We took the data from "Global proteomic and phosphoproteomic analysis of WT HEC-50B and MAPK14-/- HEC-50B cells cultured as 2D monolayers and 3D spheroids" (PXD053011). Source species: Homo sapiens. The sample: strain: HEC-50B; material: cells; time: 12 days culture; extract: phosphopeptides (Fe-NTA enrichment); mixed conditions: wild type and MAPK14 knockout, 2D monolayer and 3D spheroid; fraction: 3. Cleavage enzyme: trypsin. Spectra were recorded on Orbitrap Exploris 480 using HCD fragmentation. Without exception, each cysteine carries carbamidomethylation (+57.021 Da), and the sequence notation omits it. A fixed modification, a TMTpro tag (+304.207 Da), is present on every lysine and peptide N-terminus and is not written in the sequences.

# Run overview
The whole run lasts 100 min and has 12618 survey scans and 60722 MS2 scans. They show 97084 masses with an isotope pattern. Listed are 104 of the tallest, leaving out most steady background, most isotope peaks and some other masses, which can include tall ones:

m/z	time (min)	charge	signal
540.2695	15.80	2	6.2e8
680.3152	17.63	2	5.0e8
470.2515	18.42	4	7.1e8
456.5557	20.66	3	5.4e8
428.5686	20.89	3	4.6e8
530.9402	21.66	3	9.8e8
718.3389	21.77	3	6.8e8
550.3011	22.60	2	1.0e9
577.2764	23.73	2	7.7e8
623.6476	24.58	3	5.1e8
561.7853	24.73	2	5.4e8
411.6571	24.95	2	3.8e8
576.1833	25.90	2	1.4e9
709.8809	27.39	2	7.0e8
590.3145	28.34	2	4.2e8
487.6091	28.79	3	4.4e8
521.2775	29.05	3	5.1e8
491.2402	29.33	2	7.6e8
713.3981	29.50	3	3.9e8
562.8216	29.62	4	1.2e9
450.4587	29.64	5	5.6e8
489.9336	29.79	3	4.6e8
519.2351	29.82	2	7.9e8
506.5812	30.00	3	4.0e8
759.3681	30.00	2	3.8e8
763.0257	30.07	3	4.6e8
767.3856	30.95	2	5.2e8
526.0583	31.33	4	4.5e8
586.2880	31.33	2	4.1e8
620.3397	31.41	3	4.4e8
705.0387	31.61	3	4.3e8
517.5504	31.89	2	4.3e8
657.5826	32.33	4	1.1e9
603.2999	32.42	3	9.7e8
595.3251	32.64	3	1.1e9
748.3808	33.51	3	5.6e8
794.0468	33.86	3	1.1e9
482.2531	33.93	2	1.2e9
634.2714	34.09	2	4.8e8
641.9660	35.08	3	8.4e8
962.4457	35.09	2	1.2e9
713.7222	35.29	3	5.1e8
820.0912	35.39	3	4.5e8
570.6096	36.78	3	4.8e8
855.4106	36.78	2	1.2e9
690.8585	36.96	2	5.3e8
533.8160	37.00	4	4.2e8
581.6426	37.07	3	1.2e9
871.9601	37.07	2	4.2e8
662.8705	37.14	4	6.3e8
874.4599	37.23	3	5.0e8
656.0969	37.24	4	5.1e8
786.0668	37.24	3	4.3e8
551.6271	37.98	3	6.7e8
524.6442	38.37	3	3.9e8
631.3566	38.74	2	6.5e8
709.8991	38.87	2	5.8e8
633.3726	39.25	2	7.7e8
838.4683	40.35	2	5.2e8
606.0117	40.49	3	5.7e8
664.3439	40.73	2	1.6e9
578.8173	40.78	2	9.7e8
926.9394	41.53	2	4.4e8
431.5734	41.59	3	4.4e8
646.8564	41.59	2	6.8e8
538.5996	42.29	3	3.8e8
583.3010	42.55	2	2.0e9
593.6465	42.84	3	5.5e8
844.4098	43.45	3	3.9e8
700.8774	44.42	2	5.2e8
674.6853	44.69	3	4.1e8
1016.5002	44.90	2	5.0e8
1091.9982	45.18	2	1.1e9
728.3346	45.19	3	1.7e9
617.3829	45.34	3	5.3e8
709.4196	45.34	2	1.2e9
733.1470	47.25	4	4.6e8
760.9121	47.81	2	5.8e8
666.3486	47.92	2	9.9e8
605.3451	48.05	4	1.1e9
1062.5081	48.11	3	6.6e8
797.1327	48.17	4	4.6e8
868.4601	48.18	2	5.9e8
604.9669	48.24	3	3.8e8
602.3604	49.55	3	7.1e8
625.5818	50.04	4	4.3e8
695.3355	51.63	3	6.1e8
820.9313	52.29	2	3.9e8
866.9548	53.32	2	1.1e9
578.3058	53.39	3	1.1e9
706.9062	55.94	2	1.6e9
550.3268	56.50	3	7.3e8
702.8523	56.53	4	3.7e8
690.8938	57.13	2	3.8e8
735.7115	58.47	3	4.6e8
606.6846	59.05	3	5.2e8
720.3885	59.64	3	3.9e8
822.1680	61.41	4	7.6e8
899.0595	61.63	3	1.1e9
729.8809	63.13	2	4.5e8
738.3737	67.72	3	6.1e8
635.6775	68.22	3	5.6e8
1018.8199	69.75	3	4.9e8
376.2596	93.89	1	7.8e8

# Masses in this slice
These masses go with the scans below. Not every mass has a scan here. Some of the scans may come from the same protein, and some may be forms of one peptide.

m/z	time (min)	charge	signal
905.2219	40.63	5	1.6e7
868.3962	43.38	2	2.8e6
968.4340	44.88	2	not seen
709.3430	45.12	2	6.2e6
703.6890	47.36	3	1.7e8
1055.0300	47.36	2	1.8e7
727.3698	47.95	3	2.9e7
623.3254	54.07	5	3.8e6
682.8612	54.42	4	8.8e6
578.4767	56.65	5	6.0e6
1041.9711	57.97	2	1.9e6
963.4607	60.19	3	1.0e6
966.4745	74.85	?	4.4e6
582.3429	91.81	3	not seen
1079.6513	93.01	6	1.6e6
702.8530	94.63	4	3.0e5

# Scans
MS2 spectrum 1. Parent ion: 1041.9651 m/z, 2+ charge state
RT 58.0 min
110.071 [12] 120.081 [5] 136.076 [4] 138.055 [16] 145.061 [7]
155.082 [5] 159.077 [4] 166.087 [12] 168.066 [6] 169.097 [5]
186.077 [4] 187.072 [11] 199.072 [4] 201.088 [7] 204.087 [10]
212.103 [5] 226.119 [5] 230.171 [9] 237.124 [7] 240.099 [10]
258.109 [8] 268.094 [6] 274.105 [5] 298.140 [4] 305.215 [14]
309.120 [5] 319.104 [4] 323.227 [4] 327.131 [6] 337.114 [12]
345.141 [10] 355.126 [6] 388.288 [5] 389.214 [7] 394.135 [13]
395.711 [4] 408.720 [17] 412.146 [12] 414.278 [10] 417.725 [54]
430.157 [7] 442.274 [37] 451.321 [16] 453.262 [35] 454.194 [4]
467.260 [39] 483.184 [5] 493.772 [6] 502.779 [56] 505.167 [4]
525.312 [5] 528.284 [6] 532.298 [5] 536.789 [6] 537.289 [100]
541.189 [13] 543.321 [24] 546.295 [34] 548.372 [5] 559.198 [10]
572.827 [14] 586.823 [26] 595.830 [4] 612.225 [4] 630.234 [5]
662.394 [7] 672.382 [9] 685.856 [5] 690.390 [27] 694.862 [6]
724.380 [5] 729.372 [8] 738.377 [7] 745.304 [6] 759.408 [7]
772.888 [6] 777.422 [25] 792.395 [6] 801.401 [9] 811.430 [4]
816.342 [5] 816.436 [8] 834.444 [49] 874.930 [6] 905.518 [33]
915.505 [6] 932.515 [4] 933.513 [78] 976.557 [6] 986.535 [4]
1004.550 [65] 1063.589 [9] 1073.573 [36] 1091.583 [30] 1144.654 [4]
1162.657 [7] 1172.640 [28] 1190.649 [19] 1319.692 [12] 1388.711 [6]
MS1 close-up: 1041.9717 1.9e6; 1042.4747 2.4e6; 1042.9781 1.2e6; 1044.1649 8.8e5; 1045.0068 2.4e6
Matched peaks: 537.29 = b8-18^2+, 933.51 = b6, 1004.55 = b7, 834.44 = b5, 442.27 = b1, 1073.57 = b8-18, 546.30 = b8^2+, 905.52 = a6, 1091.58 = b8, 1172.64 = b9-18, 690.39 = b3, 586.82 = b9-18^2+, 777.42 = b4, 543.32 = b2, 1190.65 = b9, 305.22 = whole tag, 110.07 = Imm-H, 166.09 = y1, 1319.69 = b10, 187.07 = int GE, 240.10 = int GEA-18, 414.28 = a1, 345.14 = int SGEA, 672.38 = b3-18, 1063.59 = a8, 258.11 = int GEA, 816.44 = b5-18, 662.39 = a3, 237.12 = y2, 1162.66 = a9, 145.06 = int SG, 201.09 = int EA, 759.41 = b4-18, 738.38 = b12-98^2+, 1388.71 = b11-98, 976.56 = a7, 915.51 = b6-18, 874.93 = b15-98^2+, 694.86 = b11-98^2+, 274.11 = int SGE, 525.31 = b2-18, 120.08 = Imm-F, 595.83 = b9^2+, 159.08 = int AS, 986.54 = b7-18
Sequence: HTFSGVASVES(+79.97)SSGEAF
Certainty: 80%
Alternative assignments: HTFSGVASVESS(+79.97)SGEAF (confidence 10%)
Positional isomers that this scan does not fully resolve.
From: Alpha-2-HS-glycoprotein (AHSG, P12763, Bos taurus), a common contaminant

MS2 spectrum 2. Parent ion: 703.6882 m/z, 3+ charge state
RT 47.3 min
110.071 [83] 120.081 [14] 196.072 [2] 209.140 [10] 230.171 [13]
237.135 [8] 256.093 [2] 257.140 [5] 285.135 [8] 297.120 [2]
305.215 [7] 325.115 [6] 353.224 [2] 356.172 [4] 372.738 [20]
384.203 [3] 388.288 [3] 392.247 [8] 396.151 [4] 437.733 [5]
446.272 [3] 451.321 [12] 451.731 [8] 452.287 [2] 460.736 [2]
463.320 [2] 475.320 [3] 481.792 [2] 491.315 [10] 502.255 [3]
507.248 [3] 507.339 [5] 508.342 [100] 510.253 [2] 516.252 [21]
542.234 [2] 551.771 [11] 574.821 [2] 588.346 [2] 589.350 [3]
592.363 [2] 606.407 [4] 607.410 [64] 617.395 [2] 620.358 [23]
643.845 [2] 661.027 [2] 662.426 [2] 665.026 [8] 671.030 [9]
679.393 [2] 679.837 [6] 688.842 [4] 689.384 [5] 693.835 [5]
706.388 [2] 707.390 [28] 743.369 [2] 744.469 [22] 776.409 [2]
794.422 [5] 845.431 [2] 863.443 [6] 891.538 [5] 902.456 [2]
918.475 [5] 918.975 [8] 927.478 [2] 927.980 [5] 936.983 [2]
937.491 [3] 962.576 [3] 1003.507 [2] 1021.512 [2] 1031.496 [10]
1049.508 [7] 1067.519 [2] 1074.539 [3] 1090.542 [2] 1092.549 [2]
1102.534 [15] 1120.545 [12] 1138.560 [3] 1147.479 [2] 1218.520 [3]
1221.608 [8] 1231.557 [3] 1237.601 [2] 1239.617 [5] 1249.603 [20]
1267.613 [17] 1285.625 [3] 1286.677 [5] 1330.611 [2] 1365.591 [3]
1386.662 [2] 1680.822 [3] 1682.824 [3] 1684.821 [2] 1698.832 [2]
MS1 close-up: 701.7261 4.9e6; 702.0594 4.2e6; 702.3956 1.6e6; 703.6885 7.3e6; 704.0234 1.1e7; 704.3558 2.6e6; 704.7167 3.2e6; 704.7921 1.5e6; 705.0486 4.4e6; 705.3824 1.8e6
Matched peaks: 508.34 = y2, 110.07 = Imm-H, 607.41 = y3, 707.39 = b4, 620.36 = b3, 744.47 = y4, 372.74 = y4^2+, 1267.61 = b10-98, 120.08 = Imm-F, 451.32 = y1, 1120.55 = b9-98, 209.14 = int HV-28, 491.32 = b2, 671.03 = parent-98^3+, 392.25 = b1, 237.14 = int HV, 285.14 = int FH, 1049.51 = b8-98, 305.22 = whole tag, 863.44 = b6-98, 891.54 = y5, 257.14 = int FH-28, 689.38 = b4-18, 794.42 = b5, 356.17 = int AFH, 384.20 = int FHV, 1218.52 = b9, 446.27 = y5^2+, 962.58 = y6, 1365.59 = b10, 1147.48 = b8, 679.39 = a4, 776.41 = b5-18, 481.79 = y6^2+, 574.82 = y8^2+, 592.36 = a3, 463.32 = a2
Sequence: SVESSS(+79.97)GEAFHVGK
Certainty: 95%
From: Alpha-2-HS-glycoprotein (AHSG, P12763, Bos taurus), a common contaminant

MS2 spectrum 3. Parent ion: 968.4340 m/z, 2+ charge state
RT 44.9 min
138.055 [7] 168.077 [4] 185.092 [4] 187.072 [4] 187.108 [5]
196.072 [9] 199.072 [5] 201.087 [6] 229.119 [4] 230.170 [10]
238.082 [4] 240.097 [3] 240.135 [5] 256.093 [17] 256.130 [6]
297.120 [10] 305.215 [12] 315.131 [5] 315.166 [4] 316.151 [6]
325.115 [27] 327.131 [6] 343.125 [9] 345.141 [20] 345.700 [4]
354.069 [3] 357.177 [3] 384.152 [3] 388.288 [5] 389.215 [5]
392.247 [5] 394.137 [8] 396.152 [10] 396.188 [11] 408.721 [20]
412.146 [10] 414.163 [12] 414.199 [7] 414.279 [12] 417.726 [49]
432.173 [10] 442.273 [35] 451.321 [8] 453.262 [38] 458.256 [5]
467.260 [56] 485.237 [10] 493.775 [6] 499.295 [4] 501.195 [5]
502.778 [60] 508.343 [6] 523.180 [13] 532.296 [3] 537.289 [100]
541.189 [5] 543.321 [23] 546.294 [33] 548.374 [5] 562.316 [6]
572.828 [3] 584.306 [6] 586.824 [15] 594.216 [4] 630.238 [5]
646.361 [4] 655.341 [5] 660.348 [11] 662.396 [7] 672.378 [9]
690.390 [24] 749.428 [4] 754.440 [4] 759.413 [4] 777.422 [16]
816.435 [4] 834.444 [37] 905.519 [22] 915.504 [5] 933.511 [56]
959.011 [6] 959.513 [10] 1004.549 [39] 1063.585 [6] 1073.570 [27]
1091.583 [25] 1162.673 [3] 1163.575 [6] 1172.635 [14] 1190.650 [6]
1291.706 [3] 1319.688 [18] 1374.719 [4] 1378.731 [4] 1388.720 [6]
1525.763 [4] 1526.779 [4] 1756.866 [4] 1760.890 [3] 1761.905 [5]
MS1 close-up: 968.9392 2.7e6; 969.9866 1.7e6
Matched peaks: 537.29 = b8-18^2+, 933.51 = b6, 1004.55 = b7, 834.44 = b5, 442.27 = b1, 546.29 = b8^2+, 1073.57 = b8-18, 1091.58 = b8, 690.39 = b3, 543.32 = b2, 905.52 = a6, 345.14 = y4-98, 1319.69 = b10, 777.42 = b4, 586.82 = b9-18^2+, 1172.64 = b9-18, 305.22 = whole tag, 414.28 = a1, 660.35 = b10^2+, 432.17 = y5-98, 672.38 = b3-18, 662.40 = a3, 201.09 = y2-18, 1190.65 = b9, 1063.59 = a8, 316.15 = int SVE, 1388.72 = b11-18, 187.11 = int SV, 915.50 = b6-18, 816.44 = b5-18, 749.43 = a4, 315.17 = int SGVA, 759.41 = b4-18, 187.07 = int GE, 229.12 = int VE, 354.07 = int S(+79.97)GE
Sequence: HTFSGVASVESSS(+79.97)GEA
Certainty: 65%
Alternative assignments: HTFSGVASVESS(+79.97)SGEA (confidence 20%); HTFSGVASVES(+79.97)SSGEA (confidence 15%)
Positional isomers that this scan does not fully resolve.
From: Alpha-2-HS-glycoprotein (AHSG, P12763, Bos taurus), a common contaminant

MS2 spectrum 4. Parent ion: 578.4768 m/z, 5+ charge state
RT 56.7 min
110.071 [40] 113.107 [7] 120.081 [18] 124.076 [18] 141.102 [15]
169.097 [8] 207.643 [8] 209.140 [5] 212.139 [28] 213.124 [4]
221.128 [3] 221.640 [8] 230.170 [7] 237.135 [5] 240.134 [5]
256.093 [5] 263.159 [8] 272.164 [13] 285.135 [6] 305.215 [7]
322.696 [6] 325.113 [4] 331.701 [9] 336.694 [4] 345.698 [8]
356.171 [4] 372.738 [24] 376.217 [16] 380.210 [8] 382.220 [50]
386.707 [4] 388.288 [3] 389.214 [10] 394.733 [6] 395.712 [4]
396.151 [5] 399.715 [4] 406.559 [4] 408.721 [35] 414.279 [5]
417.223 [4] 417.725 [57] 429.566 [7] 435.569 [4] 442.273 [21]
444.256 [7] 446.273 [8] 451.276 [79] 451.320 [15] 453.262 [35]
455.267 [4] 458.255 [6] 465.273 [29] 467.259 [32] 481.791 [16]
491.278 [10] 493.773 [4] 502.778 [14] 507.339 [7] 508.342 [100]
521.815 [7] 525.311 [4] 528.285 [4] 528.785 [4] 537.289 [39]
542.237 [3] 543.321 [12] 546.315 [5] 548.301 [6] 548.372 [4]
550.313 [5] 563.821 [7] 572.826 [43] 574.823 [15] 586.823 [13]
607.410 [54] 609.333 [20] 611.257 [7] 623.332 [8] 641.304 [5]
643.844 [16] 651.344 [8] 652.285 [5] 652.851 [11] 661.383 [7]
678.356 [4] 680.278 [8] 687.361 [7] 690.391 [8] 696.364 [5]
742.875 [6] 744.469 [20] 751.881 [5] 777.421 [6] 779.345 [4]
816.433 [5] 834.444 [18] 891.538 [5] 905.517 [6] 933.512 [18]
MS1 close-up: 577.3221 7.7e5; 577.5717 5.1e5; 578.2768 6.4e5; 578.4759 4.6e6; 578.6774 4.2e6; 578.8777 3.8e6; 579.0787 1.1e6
Against scan 2, this peptide measures about 779.30 Da heavier. Recurring here: that scan's y2, y3, y4, y4^2+, y5, y5^2+, y6^2+ and y8^2+.
Matched peaks: 508.34 = y2, 417.73 = b5^2+, 607.41 = y3, 110.07 = Imm-H, 537.29 = b8-98^2+, 408.72 = b5-18^2+, 467.26 = b6^2+, 372.74 = y4^2+, 442.27 = b1, 609.33 = y9-98^2+, 744.47 = y4, 120.08 = Imm-F, 834.44 = b5, 933.51 = b6, 481.79 = y6^2+, 451.32 = y1, 574.82 = y8^2+, 502.78 = b7^2+, 586.82 = b9-98^2+, 272.16 = b2^2+, 543.32 = b2, 652.85 = y10-98^2+, 389.21 = b4^2+, 221.64 = b1^2+, 345.70 = b3^2+, 690.39 = b3, 380.21 = b4-18^2+, 446.27 = y5^2+, 651.34 = b10-98^2+, 263.16 = b2-18^2+, 305.22 = whole tag, 285.14 = int FH, 777.42 = b4, 905.52 = a6, 458.26 = b6-18^2+, 816.43 = b5-18, 237.14 = int HV, 891.54 = y5, 696.36 = y11-98^2+, 546.32 = y7^2+, 209.14 = int HV-28, 414.28 = a1, 493.77 = b7-18^2+, 525.31 = b2-18, 356.17 = int AFH, 336.69 = b3-18^2+
Sequence: HTFSGVAS(+79.97)VESSS(+79.97)GEAFHVGK
Certainty: 85%
Alternative assignments: HTFSGVAS(+79.97)VESS(+79.97)SGEAFHVGK (confidence 10%)
Positional isomers that this scan does not fully resolve.
From: Alpha-2-HS-glycoprotein (AHSG, P12763, Bos taurus), a common contaminant

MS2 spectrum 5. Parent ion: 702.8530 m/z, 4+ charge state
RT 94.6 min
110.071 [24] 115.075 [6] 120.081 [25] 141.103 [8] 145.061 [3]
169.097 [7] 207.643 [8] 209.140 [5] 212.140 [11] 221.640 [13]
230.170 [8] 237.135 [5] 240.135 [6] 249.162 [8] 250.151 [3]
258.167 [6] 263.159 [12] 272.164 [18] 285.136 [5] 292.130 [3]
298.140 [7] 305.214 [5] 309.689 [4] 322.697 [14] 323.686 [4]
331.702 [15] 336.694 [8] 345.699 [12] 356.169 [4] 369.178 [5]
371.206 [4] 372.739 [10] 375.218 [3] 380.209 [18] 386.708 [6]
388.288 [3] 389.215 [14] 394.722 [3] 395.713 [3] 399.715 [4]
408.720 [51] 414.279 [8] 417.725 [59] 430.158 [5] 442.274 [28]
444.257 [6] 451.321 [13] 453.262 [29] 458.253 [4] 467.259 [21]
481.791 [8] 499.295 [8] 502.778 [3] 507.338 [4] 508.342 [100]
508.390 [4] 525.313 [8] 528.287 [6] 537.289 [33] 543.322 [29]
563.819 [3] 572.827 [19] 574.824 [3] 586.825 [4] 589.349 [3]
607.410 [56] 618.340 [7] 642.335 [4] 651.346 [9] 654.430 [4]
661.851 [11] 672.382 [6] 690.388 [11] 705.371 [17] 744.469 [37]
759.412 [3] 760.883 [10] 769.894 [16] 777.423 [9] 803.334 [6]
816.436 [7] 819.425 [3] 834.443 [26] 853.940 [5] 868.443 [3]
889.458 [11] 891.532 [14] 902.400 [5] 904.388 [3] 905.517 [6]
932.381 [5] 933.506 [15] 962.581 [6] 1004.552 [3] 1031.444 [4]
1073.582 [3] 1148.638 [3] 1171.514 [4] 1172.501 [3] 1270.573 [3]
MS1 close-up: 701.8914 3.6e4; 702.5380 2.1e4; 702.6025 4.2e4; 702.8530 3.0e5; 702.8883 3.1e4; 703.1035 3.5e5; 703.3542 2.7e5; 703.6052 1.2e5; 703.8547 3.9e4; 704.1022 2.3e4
Relative to scan 4, the neutral mass is about 79.96 Da lighter. Recurring here: that scan's y1, y2, y3, y4, y4^2+, y5, y6^2+ and y8^2+.
Matched peaks: 508.34 = y2, 417.73 = b5^2+, 607.41 = y3, 408.72 = b5-18^2+, 744.47 = y4, 537.29 = b8-98^2+, 543.32 = b2, 442.27 = b1, 834.44 = b5, 120.08 = Imm-F, 110.07 = Imm-H, 467.26 = b6^2+, 380.21 = b4-18^2+, 272.16 = b2^2+, 705.37 = y11^2+, 769.89 = y12^2+, 933.51 = b6, 891.53 = y5, 389.22 = b4^2+, 221.64 = b1^2+, 451.32 = y1, 263.16 = b2-18^2+, 345.70 = b3^2+, 690.39 = b3, 889.46 = y15-98^2+, 661.85 = y10^2+, 760.88 = y12-18^2+, 372.74 = y4^2+, 651.35 = b10-98^2+, 777.42 = b4, 481.79 = y6^2+, 336.69 = b3-18^2+, 414.28 = a1, 525.31 = b2-18, 816.44 = b5-18, 618.34 = y9^2+, 905.52 = a6, 672.38 = b3-18, 962.58 = y6, 853.94 = y14-98^2+, 237.14 = int HV, 305.21 = whole tag, 209.14 = int HV-28, 285.14 = int FH, 458.25 = b6-18^2+, 586.83 = b9-98^2+, 356.17 = int AFH, 1004.55 = b7, 819.43 = y13^2+, 502.78 = b7^2+, 574.82 = y8^2+, 759.41 = b4-18, 145.06 = int SG, 1148.64 = y8, 292.13 = int FSG
Sequence: HTFSGVAS(+79.97)VESSSGEAFHVGK
Certainty: 99%
From: Alpha-2-HS-glycoprotein (AHSG, P12763, Bos taurus), a common contaminant

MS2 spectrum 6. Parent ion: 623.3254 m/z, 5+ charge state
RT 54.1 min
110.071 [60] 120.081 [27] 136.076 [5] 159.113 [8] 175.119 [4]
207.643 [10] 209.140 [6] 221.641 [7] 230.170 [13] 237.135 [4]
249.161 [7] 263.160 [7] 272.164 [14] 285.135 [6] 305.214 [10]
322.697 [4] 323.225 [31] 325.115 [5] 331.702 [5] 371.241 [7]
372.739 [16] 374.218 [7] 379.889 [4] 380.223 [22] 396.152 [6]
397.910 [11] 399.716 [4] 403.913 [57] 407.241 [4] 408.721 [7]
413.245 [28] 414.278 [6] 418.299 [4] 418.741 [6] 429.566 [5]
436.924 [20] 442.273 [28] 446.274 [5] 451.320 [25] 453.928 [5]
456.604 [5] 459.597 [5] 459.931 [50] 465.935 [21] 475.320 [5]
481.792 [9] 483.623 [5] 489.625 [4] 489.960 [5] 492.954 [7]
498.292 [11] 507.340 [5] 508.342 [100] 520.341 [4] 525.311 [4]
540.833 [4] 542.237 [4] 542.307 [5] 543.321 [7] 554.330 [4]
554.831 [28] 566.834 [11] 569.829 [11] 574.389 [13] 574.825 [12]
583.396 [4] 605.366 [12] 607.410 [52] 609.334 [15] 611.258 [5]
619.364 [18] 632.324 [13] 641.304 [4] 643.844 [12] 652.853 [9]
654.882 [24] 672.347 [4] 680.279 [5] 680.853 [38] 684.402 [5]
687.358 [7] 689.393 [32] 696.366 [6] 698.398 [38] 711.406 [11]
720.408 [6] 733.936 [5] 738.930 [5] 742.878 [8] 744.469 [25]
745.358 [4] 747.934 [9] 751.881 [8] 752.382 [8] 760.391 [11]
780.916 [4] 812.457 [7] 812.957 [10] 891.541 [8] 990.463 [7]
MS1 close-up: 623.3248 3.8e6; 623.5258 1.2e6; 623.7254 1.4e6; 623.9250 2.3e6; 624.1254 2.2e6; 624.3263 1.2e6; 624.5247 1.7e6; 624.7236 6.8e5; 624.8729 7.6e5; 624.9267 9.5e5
Relative to scan 4, this peptide measures about 224.24 Da heavier. Shared peaks include that scan's y2, y3, y4, y4^2+, y5, y5^2+, y6^2+ and y8^2+.
Matched peaks: 508.34 = y2, 110.07 = Imm-H, 607.41 = y3, 120.08 = Imm-F, 451.32 = y1, 744.47 = y4, 372.74 = y4^2+, 609.33 = y9-18^2+, 574.83 = y8^2+, 305.21 = whole tag, 481.79 = y6^2+, 652.85 = y10-18^2+, 891.54 = y5, 696.37 = y11-18^2+, 446.27 = y5^2+
Sequence: DLRHTFSGVASVESSSGEAFHVGK
Certainty: 75%
From: Alpha-2-HS-glycoprotein (AHSG, P12763, Bos taurus), a common contaminant, if the peptide is right

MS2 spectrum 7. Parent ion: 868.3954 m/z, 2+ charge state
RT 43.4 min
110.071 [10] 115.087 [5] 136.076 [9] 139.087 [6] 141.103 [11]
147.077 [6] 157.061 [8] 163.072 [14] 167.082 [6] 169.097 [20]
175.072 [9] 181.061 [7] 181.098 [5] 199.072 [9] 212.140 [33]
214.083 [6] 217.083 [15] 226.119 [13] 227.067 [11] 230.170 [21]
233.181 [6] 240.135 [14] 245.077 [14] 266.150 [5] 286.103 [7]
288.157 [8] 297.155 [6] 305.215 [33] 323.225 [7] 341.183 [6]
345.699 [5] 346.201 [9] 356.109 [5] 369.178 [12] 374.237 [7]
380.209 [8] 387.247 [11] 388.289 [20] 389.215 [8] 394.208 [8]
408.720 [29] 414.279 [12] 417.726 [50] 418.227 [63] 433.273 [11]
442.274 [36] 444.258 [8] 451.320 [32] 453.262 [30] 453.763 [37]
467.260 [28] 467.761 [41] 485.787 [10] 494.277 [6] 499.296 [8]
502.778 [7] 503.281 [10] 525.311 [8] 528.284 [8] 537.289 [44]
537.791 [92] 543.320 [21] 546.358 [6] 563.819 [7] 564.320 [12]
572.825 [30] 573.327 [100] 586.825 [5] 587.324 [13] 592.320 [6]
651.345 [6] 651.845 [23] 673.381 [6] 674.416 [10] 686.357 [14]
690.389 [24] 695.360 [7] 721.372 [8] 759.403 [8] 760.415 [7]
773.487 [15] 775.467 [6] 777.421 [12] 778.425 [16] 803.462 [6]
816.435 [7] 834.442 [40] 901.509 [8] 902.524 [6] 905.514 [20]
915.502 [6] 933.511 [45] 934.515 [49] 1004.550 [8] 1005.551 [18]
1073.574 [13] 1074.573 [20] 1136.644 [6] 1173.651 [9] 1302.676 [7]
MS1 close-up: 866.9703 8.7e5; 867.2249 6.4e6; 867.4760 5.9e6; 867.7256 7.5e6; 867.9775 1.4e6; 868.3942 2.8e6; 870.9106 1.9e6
Relative to scan 5, this peptide measures about 1072.61 Da lighter. Recurring here: that scan's b1, b2, b3, b4, b5, b6, b7 and b7^2+.
Matched peaks: 934.52 = b6 isotope, 933.51 = b6, 537.29 = b8-98^2+, 834.44 = b5, 442.27 = b1, 305.22 = whole tag, 690.39 = b3, 543.32 = b2, 905.51 = a6, 163.07 = y2, 1073.57 = b8-98, 414.28 = a1, 777.42 = b4, 110.07 = Imm-H, 1004.55 = b7, 525.31 = b2-18, 502.78 = b7^2+, 816.44 = b5-18, 651.35 = b10-98^2+, 915.50 = b6-18, 586.83 = b9-98^2+
Sequence: HTFSGVAS(+79.97)VESSSG
Certainty: 99%
From: Alpha-2-HS-glycoprotein (AHSG, P12763, Bos taurus), a common contaminant

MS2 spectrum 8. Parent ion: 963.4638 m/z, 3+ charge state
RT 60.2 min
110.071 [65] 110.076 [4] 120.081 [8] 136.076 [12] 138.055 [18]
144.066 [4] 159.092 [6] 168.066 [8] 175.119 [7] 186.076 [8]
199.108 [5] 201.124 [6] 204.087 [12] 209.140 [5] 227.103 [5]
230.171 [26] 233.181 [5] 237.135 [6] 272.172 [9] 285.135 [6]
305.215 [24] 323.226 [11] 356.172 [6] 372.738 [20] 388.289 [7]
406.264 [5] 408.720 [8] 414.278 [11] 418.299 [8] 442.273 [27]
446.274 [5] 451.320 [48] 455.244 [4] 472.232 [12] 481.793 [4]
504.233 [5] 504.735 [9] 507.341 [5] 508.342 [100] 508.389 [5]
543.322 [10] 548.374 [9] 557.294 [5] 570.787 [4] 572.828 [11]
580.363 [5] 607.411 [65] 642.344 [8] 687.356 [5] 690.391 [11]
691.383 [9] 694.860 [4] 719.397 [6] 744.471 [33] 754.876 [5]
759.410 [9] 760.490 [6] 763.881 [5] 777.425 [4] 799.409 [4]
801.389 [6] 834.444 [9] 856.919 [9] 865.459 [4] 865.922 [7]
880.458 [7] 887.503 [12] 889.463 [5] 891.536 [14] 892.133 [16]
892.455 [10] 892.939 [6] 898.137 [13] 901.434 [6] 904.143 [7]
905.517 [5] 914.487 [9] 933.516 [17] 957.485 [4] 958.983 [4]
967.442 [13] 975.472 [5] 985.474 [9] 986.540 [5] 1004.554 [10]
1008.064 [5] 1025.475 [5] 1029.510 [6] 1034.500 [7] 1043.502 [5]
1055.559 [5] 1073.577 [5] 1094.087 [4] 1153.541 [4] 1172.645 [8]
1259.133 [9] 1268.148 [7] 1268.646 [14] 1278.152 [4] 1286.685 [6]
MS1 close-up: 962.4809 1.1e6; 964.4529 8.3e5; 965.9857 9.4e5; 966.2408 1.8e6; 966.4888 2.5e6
Matched peaks: 508.34 = y2, 607.41 = y3, 110.07 = Imm-H, 451.32 = y1, 744.47 = y4, 442.27 = b1, 305.22 = whole tag, 372.74 = y4^2+, 933.52 = b6, 891.54 = y5, 414.28 = a1, 690.39 = b3, 543.32 = b2, 1004.55 = b7, 834.44 = b5, 759.41 = b4-18, 120.08 = Imm-F, 408.72 = b5-18^2+, 1172.65 = b9-98, 356.17 = int AFH, 237.14 = int HV, 285.14 = int FH, 905.52 = a6, 209.14 = int HV-28, 986.54 = b7-18, 446.27 = y5^2+, 1073.58 = b8-98, 777.43 = b4, 1153.54 = b8-18, 481.79 = y6^2+, 694.86 = b11-98^2+, 455.24 = int AFHV
Sequence: HTFSGVAS(+79.97)VESS(+79.97)SGEAFHVGK
Certainty: 30%
Alternative assignments: HTFSGVAS(+79.97)VESSS(+79.97)GEAFHVGK (confidence 20%); HTFSGVASVES(+79.97)S(+79.97)SGEAFHVGK (confidence 15%); HTFSGVASVES(+79.97)SS(+79.97)GEAFHVGK (confidence 10%)
Positional isomers that this scan does not fully resolve.
From: Alpha-2-HS-glycoprotein (AHSG, P12763, Bos taurus), a common contaminant, if the peptide is right

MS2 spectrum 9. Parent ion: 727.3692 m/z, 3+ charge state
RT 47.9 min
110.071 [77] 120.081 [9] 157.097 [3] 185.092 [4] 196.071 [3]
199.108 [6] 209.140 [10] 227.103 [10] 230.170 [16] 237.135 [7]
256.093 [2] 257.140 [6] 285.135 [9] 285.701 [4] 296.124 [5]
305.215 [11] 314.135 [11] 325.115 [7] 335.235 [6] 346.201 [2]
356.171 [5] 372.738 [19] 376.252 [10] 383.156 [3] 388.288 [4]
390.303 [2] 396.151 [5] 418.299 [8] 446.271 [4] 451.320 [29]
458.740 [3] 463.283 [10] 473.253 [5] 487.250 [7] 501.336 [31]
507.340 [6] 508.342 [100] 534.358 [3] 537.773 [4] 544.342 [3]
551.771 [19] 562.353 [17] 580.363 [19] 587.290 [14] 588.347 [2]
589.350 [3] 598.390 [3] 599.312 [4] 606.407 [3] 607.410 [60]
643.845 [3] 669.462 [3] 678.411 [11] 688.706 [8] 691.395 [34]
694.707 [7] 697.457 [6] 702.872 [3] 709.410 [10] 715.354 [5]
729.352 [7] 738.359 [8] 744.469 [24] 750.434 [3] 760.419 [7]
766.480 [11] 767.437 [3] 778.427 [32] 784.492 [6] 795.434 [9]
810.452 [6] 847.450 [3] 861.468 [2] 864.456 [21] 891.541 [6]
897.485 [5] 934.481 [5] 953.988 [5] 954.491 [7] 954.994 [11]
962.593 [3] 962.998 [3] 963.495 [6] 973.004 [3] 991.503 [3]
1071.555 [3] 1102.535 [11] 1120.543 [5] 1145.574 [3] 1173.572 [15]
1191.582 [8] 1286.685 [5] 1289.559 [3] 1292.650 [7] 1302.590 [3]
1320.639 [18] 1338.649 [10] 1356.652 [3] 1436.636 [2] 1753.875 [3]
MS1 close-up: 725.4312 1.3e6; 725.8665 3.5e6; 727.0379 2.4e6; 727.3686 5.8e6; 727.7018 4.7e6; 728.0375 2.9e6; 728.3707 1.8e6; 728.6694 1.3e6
Compared with scan 2, this peptide measures about 71.04 Da heavier. Recurring here: that scan's y1, y2, y3, y4, y4^2+, y5 and y5^2+. Shifted by that mass: scan 2's b1 to 463.28 (b2 here), b2 to 562.35 (b3 here), b3 to 691.40 (b4 here), b4 to 778.43 (b5 here), b9 to 1289.56 (b10 here).
Matched peaks: 508.34 = y2, 110.07 = Imm-H, 607.41 = y3, 691.40 = b4, 778.43 = b5, 451.32 = y1, 744.47 = y4, 372.74 = y4^2+, 562.35 = b3, 305.22 = whole tag, 463.28 = b2, 1338.65 = b11-98, 209.14 = int HV-28, 376.25 = b1, 120.08 = Imm-F, 285.14 = int FH, 738.36 = b12-98^2+, 1191.58 = b10-98, 237.14 = int HV, 694.71 = parent-98^3+, 760.42 = b5-18, 257.14 = int FH-28, 891.54 = y5, 934.48 = b7-98, 1120.54 = b9-98, 356.17 = int AFH, 446.27 = y5^2+, 534.36 = a3, 544.34 = b3-18, 991.50 = b8-98, 157.10 = int VG, 750.43 = a5, 847.45 = b6-18, 1289.56 = b10, 1436.64 = b11
Sequence: ASVESSS(+79.97)GEAFHVGK
Certainty: 55%
Alternative assignments: ASVESS(+79.97)SGEAFHVGK (confidence 40%)
Positional isomers that this scan does not fully resolve.
From: Alpha-2-HS-glycoprotein (AHSG, P12763, Bos taurus), a common contaminant

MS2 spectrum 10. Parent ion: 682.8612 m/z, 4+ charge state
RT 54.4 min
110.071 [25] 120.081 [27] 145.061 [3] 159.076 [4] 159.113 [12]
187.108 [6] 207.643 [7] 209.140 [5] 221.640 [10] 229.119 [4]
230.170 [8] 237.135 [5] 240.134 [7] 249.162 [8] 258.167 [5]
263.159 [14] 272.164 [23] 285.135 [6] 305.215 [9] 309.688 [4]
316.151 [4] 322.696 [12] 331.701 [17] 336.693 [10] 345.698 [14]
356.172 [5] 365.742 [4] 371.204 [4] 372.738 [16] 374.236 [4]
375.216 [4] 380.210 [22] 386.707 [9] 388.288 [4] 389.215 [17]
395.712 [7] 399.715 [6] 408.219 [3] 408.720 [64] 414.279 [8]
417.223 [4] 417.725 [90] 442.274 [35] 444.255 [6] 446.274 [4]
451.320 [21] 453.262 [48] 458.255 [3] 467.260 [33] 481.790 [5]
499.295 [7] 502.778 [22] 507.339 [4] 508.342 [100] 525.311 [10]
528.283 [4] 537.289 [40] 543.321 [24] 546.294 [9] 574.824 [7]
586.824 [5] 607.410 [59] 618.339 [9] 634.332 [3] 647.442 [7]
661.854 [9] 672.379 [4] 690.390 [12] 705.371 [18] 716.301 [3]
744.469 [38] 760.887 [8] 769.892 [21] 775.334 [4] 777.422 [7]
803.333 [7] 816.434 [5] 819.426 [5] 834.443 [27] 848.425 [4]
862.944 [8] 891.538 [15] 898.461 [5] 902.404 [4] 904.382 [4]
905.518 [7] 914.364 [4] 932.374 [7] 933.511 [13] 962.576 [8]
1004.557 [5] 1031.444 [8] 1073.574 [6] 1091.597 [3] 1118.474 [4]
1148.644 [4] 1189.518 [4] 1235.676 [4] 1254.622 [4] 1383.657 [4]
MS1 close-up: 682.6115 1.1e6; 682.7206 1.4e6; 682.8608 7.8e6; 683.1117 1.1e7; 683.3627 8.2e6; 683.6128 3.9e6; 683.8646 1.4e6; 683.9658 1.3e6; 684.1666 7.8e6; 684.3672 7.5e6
Against scan 5, this peptide measures about 79.97 Da lighter. Shared peaks include that scan's y6^2+, y8, y8^2+, y9^2+, y10^2+, y11^2+, y12^2+ and y13^2+.
Matched peaks: 508.34 = y2, 417.73 = b5^2+, 408.72 = b5-18^2+, 607.41 = y3, 537.29 = b8-18^2+, 744.47 = y4, 442.27 = b1, 467.26 = b6^2+, 834.44 = b5, 120.08 = Imm-F, 110.07 = Imm-H, 543.32 = b2, 272.16 = b2^2+, 502.78 = b7^2+, 380.21 = b4-18^2+, 451.32 = y1, 769.89 = y12^2+, 705.37 = y11^2+, 389.22 = b4^2+, 372.74 = y4^2+, 891.54 = y5, 263.16 = b2-18^2+, 345.70 = b3^2+, 933.51 = b6, 690.39 = b3, 159.11 = int SV-28, 221.64 = b1^2+, 336.69 = b3-18^2+, 525.31 = b2-18, 618.34 = y9^2+, 661.85 = y10^2+, 305.22 = whole tag, 546.29 = b8^2+, 862.94 = y14^2+, 414.28 = a1, 962.58 = y6, 760.89 = y12-18^2+, 574.82 = y8^2+, 905.52 = a6, 777.42 = b4, 285.14 = int FH, 187.11 = int SV, 1073.57 = b8-18, 1004.56 = b7, 819.43 = y13^2+, 898.46 = y15^2+, 816.43 = b5-18, 481.79 = y6^2+, 237.14 = int HV, 209.14 = int HV-28, 586.82 = b9-18^2+, 356.17 = int AFH, 446.27 = y5^2+, 159.08 = int AS, 1148.64 = y8, 1235.68 = y9, 672.38 = b3-18, 229.12 = int VE, 316.15 = int SVE, 458.26 = b6-18^2+, 145.06 = int SG
Sequence: HTFSGVASVESSSGEAFHVGK
Certainty: 99%
From: Alpha-2-HS-glycoprotein (AHSG, P12763, Bos taurus), a common contaminant

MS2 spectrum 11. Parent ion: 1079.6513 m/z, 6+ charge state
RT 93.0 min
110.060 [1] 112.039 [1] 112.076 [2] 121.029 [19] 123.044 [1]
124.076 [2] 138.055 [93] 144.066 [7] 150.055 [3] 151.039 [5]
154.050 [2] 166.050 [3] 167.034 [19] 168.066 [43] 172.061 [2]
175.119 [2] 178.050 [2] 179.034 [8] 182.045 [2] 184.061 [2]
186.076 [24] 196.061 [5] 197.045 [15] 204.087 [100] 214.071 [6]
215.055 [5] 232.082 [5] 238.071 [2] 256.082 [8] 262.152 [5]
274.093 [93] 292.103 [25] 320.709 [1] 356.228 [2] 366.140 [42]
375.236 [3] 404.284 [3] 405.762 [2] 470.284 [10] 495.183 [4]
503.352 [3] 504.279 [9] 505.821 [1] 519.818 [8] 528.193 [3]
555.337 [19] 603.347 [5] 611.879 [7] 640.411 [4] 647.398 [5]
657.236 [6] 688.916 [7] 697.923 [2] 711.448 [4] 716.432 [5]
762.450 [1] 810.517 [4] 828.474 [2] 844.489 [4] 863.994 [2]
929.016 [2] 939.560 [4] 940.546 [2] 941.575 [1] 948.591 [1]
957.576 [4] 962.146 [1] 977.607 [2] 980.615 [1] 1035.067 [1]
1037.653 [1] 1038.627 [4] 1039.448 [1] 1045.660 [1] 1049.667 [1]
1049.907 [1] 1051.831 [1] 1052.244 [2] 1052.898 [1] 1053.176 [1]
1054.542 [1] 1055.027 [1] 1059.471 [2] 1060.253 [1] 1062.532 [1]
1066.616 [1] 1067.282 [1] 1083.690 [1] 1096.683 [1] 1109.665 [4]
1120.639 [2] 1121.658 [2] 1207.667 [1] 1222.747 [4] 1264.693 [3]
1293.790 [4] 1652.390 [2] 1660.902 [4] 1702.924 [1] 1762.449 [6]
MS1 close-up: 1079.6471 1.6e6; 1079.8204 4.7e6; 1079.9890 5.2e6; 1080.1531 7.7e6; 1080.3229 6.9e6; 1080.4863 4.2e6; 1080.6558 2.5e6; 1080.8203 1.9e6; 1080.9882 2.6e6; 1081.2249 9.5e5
Matched peaks: 204.09 = ox HexNAc, 274.09 = ox NeuAc-H2O, 138.06 = ox HexNAc fragment, 168.07 = ox HexNAc-2H2O, 366.14 = ox HexHexNAc, 292.10 = ox NeuAc, 186.08 = ox HexNAc-H2O, 555.34 = b8^2+, 470.28 = b6^2+, 504.28 = y4, 519.82 = b7^2+, 611.88 = b9^2+, 144.07 = ox HexNAc fragment, 688.92 = b11-18^2+, 1762.45 = Y1^2+, 657.24 = ox HexHexNAcNeuAc, 647.40 = b10^2+, 716.43 = y6, 262.15 = y2, 603.35 = y5, 1038.63 = b7, 1109.67 = b8, 1222.75 = b9, 844.49 = y7, 810.52 = b5, 1293.79 = b10, 640.41 = b3, 939.56 = b6, 957.58 = y8, 711.45 = b4, 1660.90 = Y0^2+, 503.35 = b2, 375.24 = y3, 1264.69 = y11, 528.19 = ox Hex2HexNAc, 404.28 = b1, 697.92 = b11^2+, 863.99 = b14^2+, 1120.64 = y9, 356.23 = b4^2+, 175.12 = y1, 405.76 = b5^2+, 828.47 = b13^2+, 940.55 = y8-17, 320.71 = b3^2+, 762.45 = b12-18^2+, 1207.67 = y10
Sequence: VVHAVEVALATFNAESN(+3152.10)GSYLQLVEISR
Certainty: 90%
From: Alpha-2-HS-glycoprotein (AHSG, P12763, Bos taurus), a common contaminant

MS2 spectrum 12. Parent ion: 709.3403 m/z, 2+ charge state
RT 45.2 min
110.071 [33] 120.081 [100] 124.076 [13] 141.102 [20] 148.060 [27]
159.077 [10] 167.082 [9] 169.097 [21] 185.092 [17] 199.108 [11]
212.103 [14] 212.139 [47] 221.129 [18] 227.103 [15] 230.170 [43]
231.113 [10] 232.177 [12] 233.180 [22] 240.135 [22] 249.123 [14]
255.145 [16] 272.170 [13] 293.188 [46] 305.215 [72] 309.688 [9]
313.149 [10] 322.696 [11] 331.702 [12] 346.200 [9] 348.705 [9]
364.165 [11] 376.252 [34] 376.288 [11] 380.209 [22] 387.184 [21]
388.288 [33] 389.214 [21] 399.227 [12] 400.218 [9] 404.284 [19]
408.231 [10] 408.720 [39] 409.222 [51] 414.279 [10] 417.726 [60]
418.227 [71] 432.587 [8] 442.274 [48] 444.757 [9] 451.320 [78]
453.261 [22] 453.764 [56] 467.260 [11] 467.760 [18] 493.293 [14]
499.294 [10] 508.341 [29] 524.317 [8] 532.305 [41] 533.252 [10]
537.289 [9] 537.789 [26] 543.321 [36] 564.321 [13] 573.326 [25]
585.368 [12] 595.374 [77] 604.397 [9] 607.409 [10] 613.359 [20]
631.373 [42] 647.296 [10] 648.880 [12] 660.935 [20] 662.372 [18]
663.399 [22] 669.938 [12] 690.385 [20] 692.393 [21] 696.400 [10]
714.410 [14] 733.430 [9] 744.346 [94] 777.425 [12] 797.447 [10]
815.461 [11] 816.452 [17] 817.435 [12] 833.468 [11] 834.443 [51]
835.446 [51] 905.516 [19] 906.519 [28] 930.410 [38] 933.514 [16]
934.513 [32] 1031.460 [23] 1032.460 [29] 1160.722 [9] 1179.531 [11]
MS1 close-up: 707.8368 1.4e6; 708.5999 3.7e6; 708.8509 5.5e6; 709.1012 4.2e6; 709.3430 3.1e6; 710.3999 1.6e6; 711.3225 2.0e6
Relative to scan 7, the neutral mass is about 318.11 Da lighter. The peaks in common include scan 7's b1, b2, b3, b4, b5 and b6.
Matched peaks: 120.08 = Imm-F, 305.22 = whole tag, 417.73 = b5^2+, 835.45 = b5 isotope, 834.44 = b5, 442.27 = b1, 408.72 = b5-18^2+, 543.32 = b2, 110.07 = Imm-H, 148.06 = y1, 387.18 = y4-98, 690.39 = b3, 905.52 = a6, 933.51 = b6, 777.43 = b4, 467.26 = b6^2+, 414.28 = a1, 537.29 = b8-98^2+
Sequence: HTFSGVAS(+79.97)VE
Certainty: 99%
From: Alpha-2-HS-glycoprotein (AHSG, P12763, Bos taurus), a common contaminant

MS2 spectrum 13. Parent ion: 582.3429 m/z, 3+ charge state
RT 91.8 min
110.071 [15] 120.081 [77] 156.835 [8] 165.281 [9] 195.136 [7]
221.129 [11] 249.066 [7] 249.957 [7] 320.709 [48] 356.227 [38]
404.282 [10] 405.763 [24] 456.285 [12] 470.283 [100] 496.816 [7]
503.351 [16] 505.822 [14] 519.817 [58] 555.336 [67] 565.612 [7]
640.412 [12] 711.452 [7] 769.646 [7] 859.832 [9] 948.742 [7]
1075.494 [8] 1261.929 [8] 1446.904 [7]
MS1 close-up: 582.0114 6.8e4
Matched peaks: 470.28 = b6^2+, 120.08 = Imm-F, 555.34 = b8^2+, 519.82 = b7^2+, 320.71 = b3^2+, 356.23 = b4^2+, 405.76 = b5^2+, 503.35 = b2, 110.07 = Imm-H, 640.41 = b3, 404.28 = b1, 711.45 = b4
Sequence: VVHAVEVALATFNA
Certainty: 90%
From: Alpha-2-HS-glycoprotein (AHSG, P12763, Bos taurus), a common contaminant

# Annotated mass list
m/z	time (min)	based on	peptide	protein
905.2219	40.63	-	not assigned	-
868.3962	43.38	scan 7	HTFSGVAS(+79.97)VESSSG	AHSG of Bos taurus, a contaminant
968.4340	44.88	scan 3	HTFSGVASVESSS(+79.97)GEA (site uncertain)	AHSG of Bos taurus, a contaminant
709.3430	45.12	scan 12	HTFSGVAS(+79.97)VE	AHSG of Bos taurus, a contaminant
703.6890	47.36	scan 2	SVESSS(+79.97)GEAFHVGK	AHSG of Bos taurus, a contaminant
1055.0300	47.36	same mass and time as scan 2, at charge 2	SVESSS(+79.97)GEAFHVGK	AHSG of Bos taurus, a contaminant
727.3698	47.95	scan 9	ASVESSS(+79.97)GEAFHVGK (site uncertain)	AHSG of Bos taurus, a contaminant
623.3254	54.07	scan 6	DLRHTFSGVASVESSSGEAFHVGK (uncertain)	AHSG of Bos taurus, a contaminant, if the peptide is right
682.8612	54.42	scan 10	HTFSGVASVESSSGEAFHVGK	AHSG of Bos taurus, a contaminant
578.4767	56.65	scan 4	HTFSGVAS(+79.97)VESSS(+79.97)GEAFHVGK (site uncertain)	AHSG of Bos taurus, a contaminant
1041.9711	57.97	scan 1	HTFSGVASVES(+79.97)SSGEAF (site uncertain)	AHSG of Bos taurus, a contaminant
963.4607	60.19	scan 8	HTFSGVAS(+79.97)VESS(+79.97)SGEAFHVGK (only a guess)	AHSG of Bos taurus, a contaminant, if the peptide is right
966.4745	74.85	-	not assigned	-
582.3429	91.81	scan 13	VVHAVEVALATFNA	AHSG of Bos taurus, a contaminant
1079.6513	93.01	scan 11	VVHAVEVALATFNAESN(+3152.10)GSYLQLVEISR	AHSG of Bos taurus, a contaminant
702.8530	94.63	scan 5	HTFSGVAS(+79.97)VESSSGEAFHVGK	AHSG of Bos taurus, a contaminant

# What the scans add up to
- Scans 1, 2, 3, 4, 5, 7, 9, 10, 11, 12 and 13: 9 peptides of Alpha-2-HS-glycoprotein (AHSG, P12763, Bos taurus), a common contaminant. These scans cover residues 160-187 and 313-333 of its 359 residues. Scans 6 and 8 may belong here too.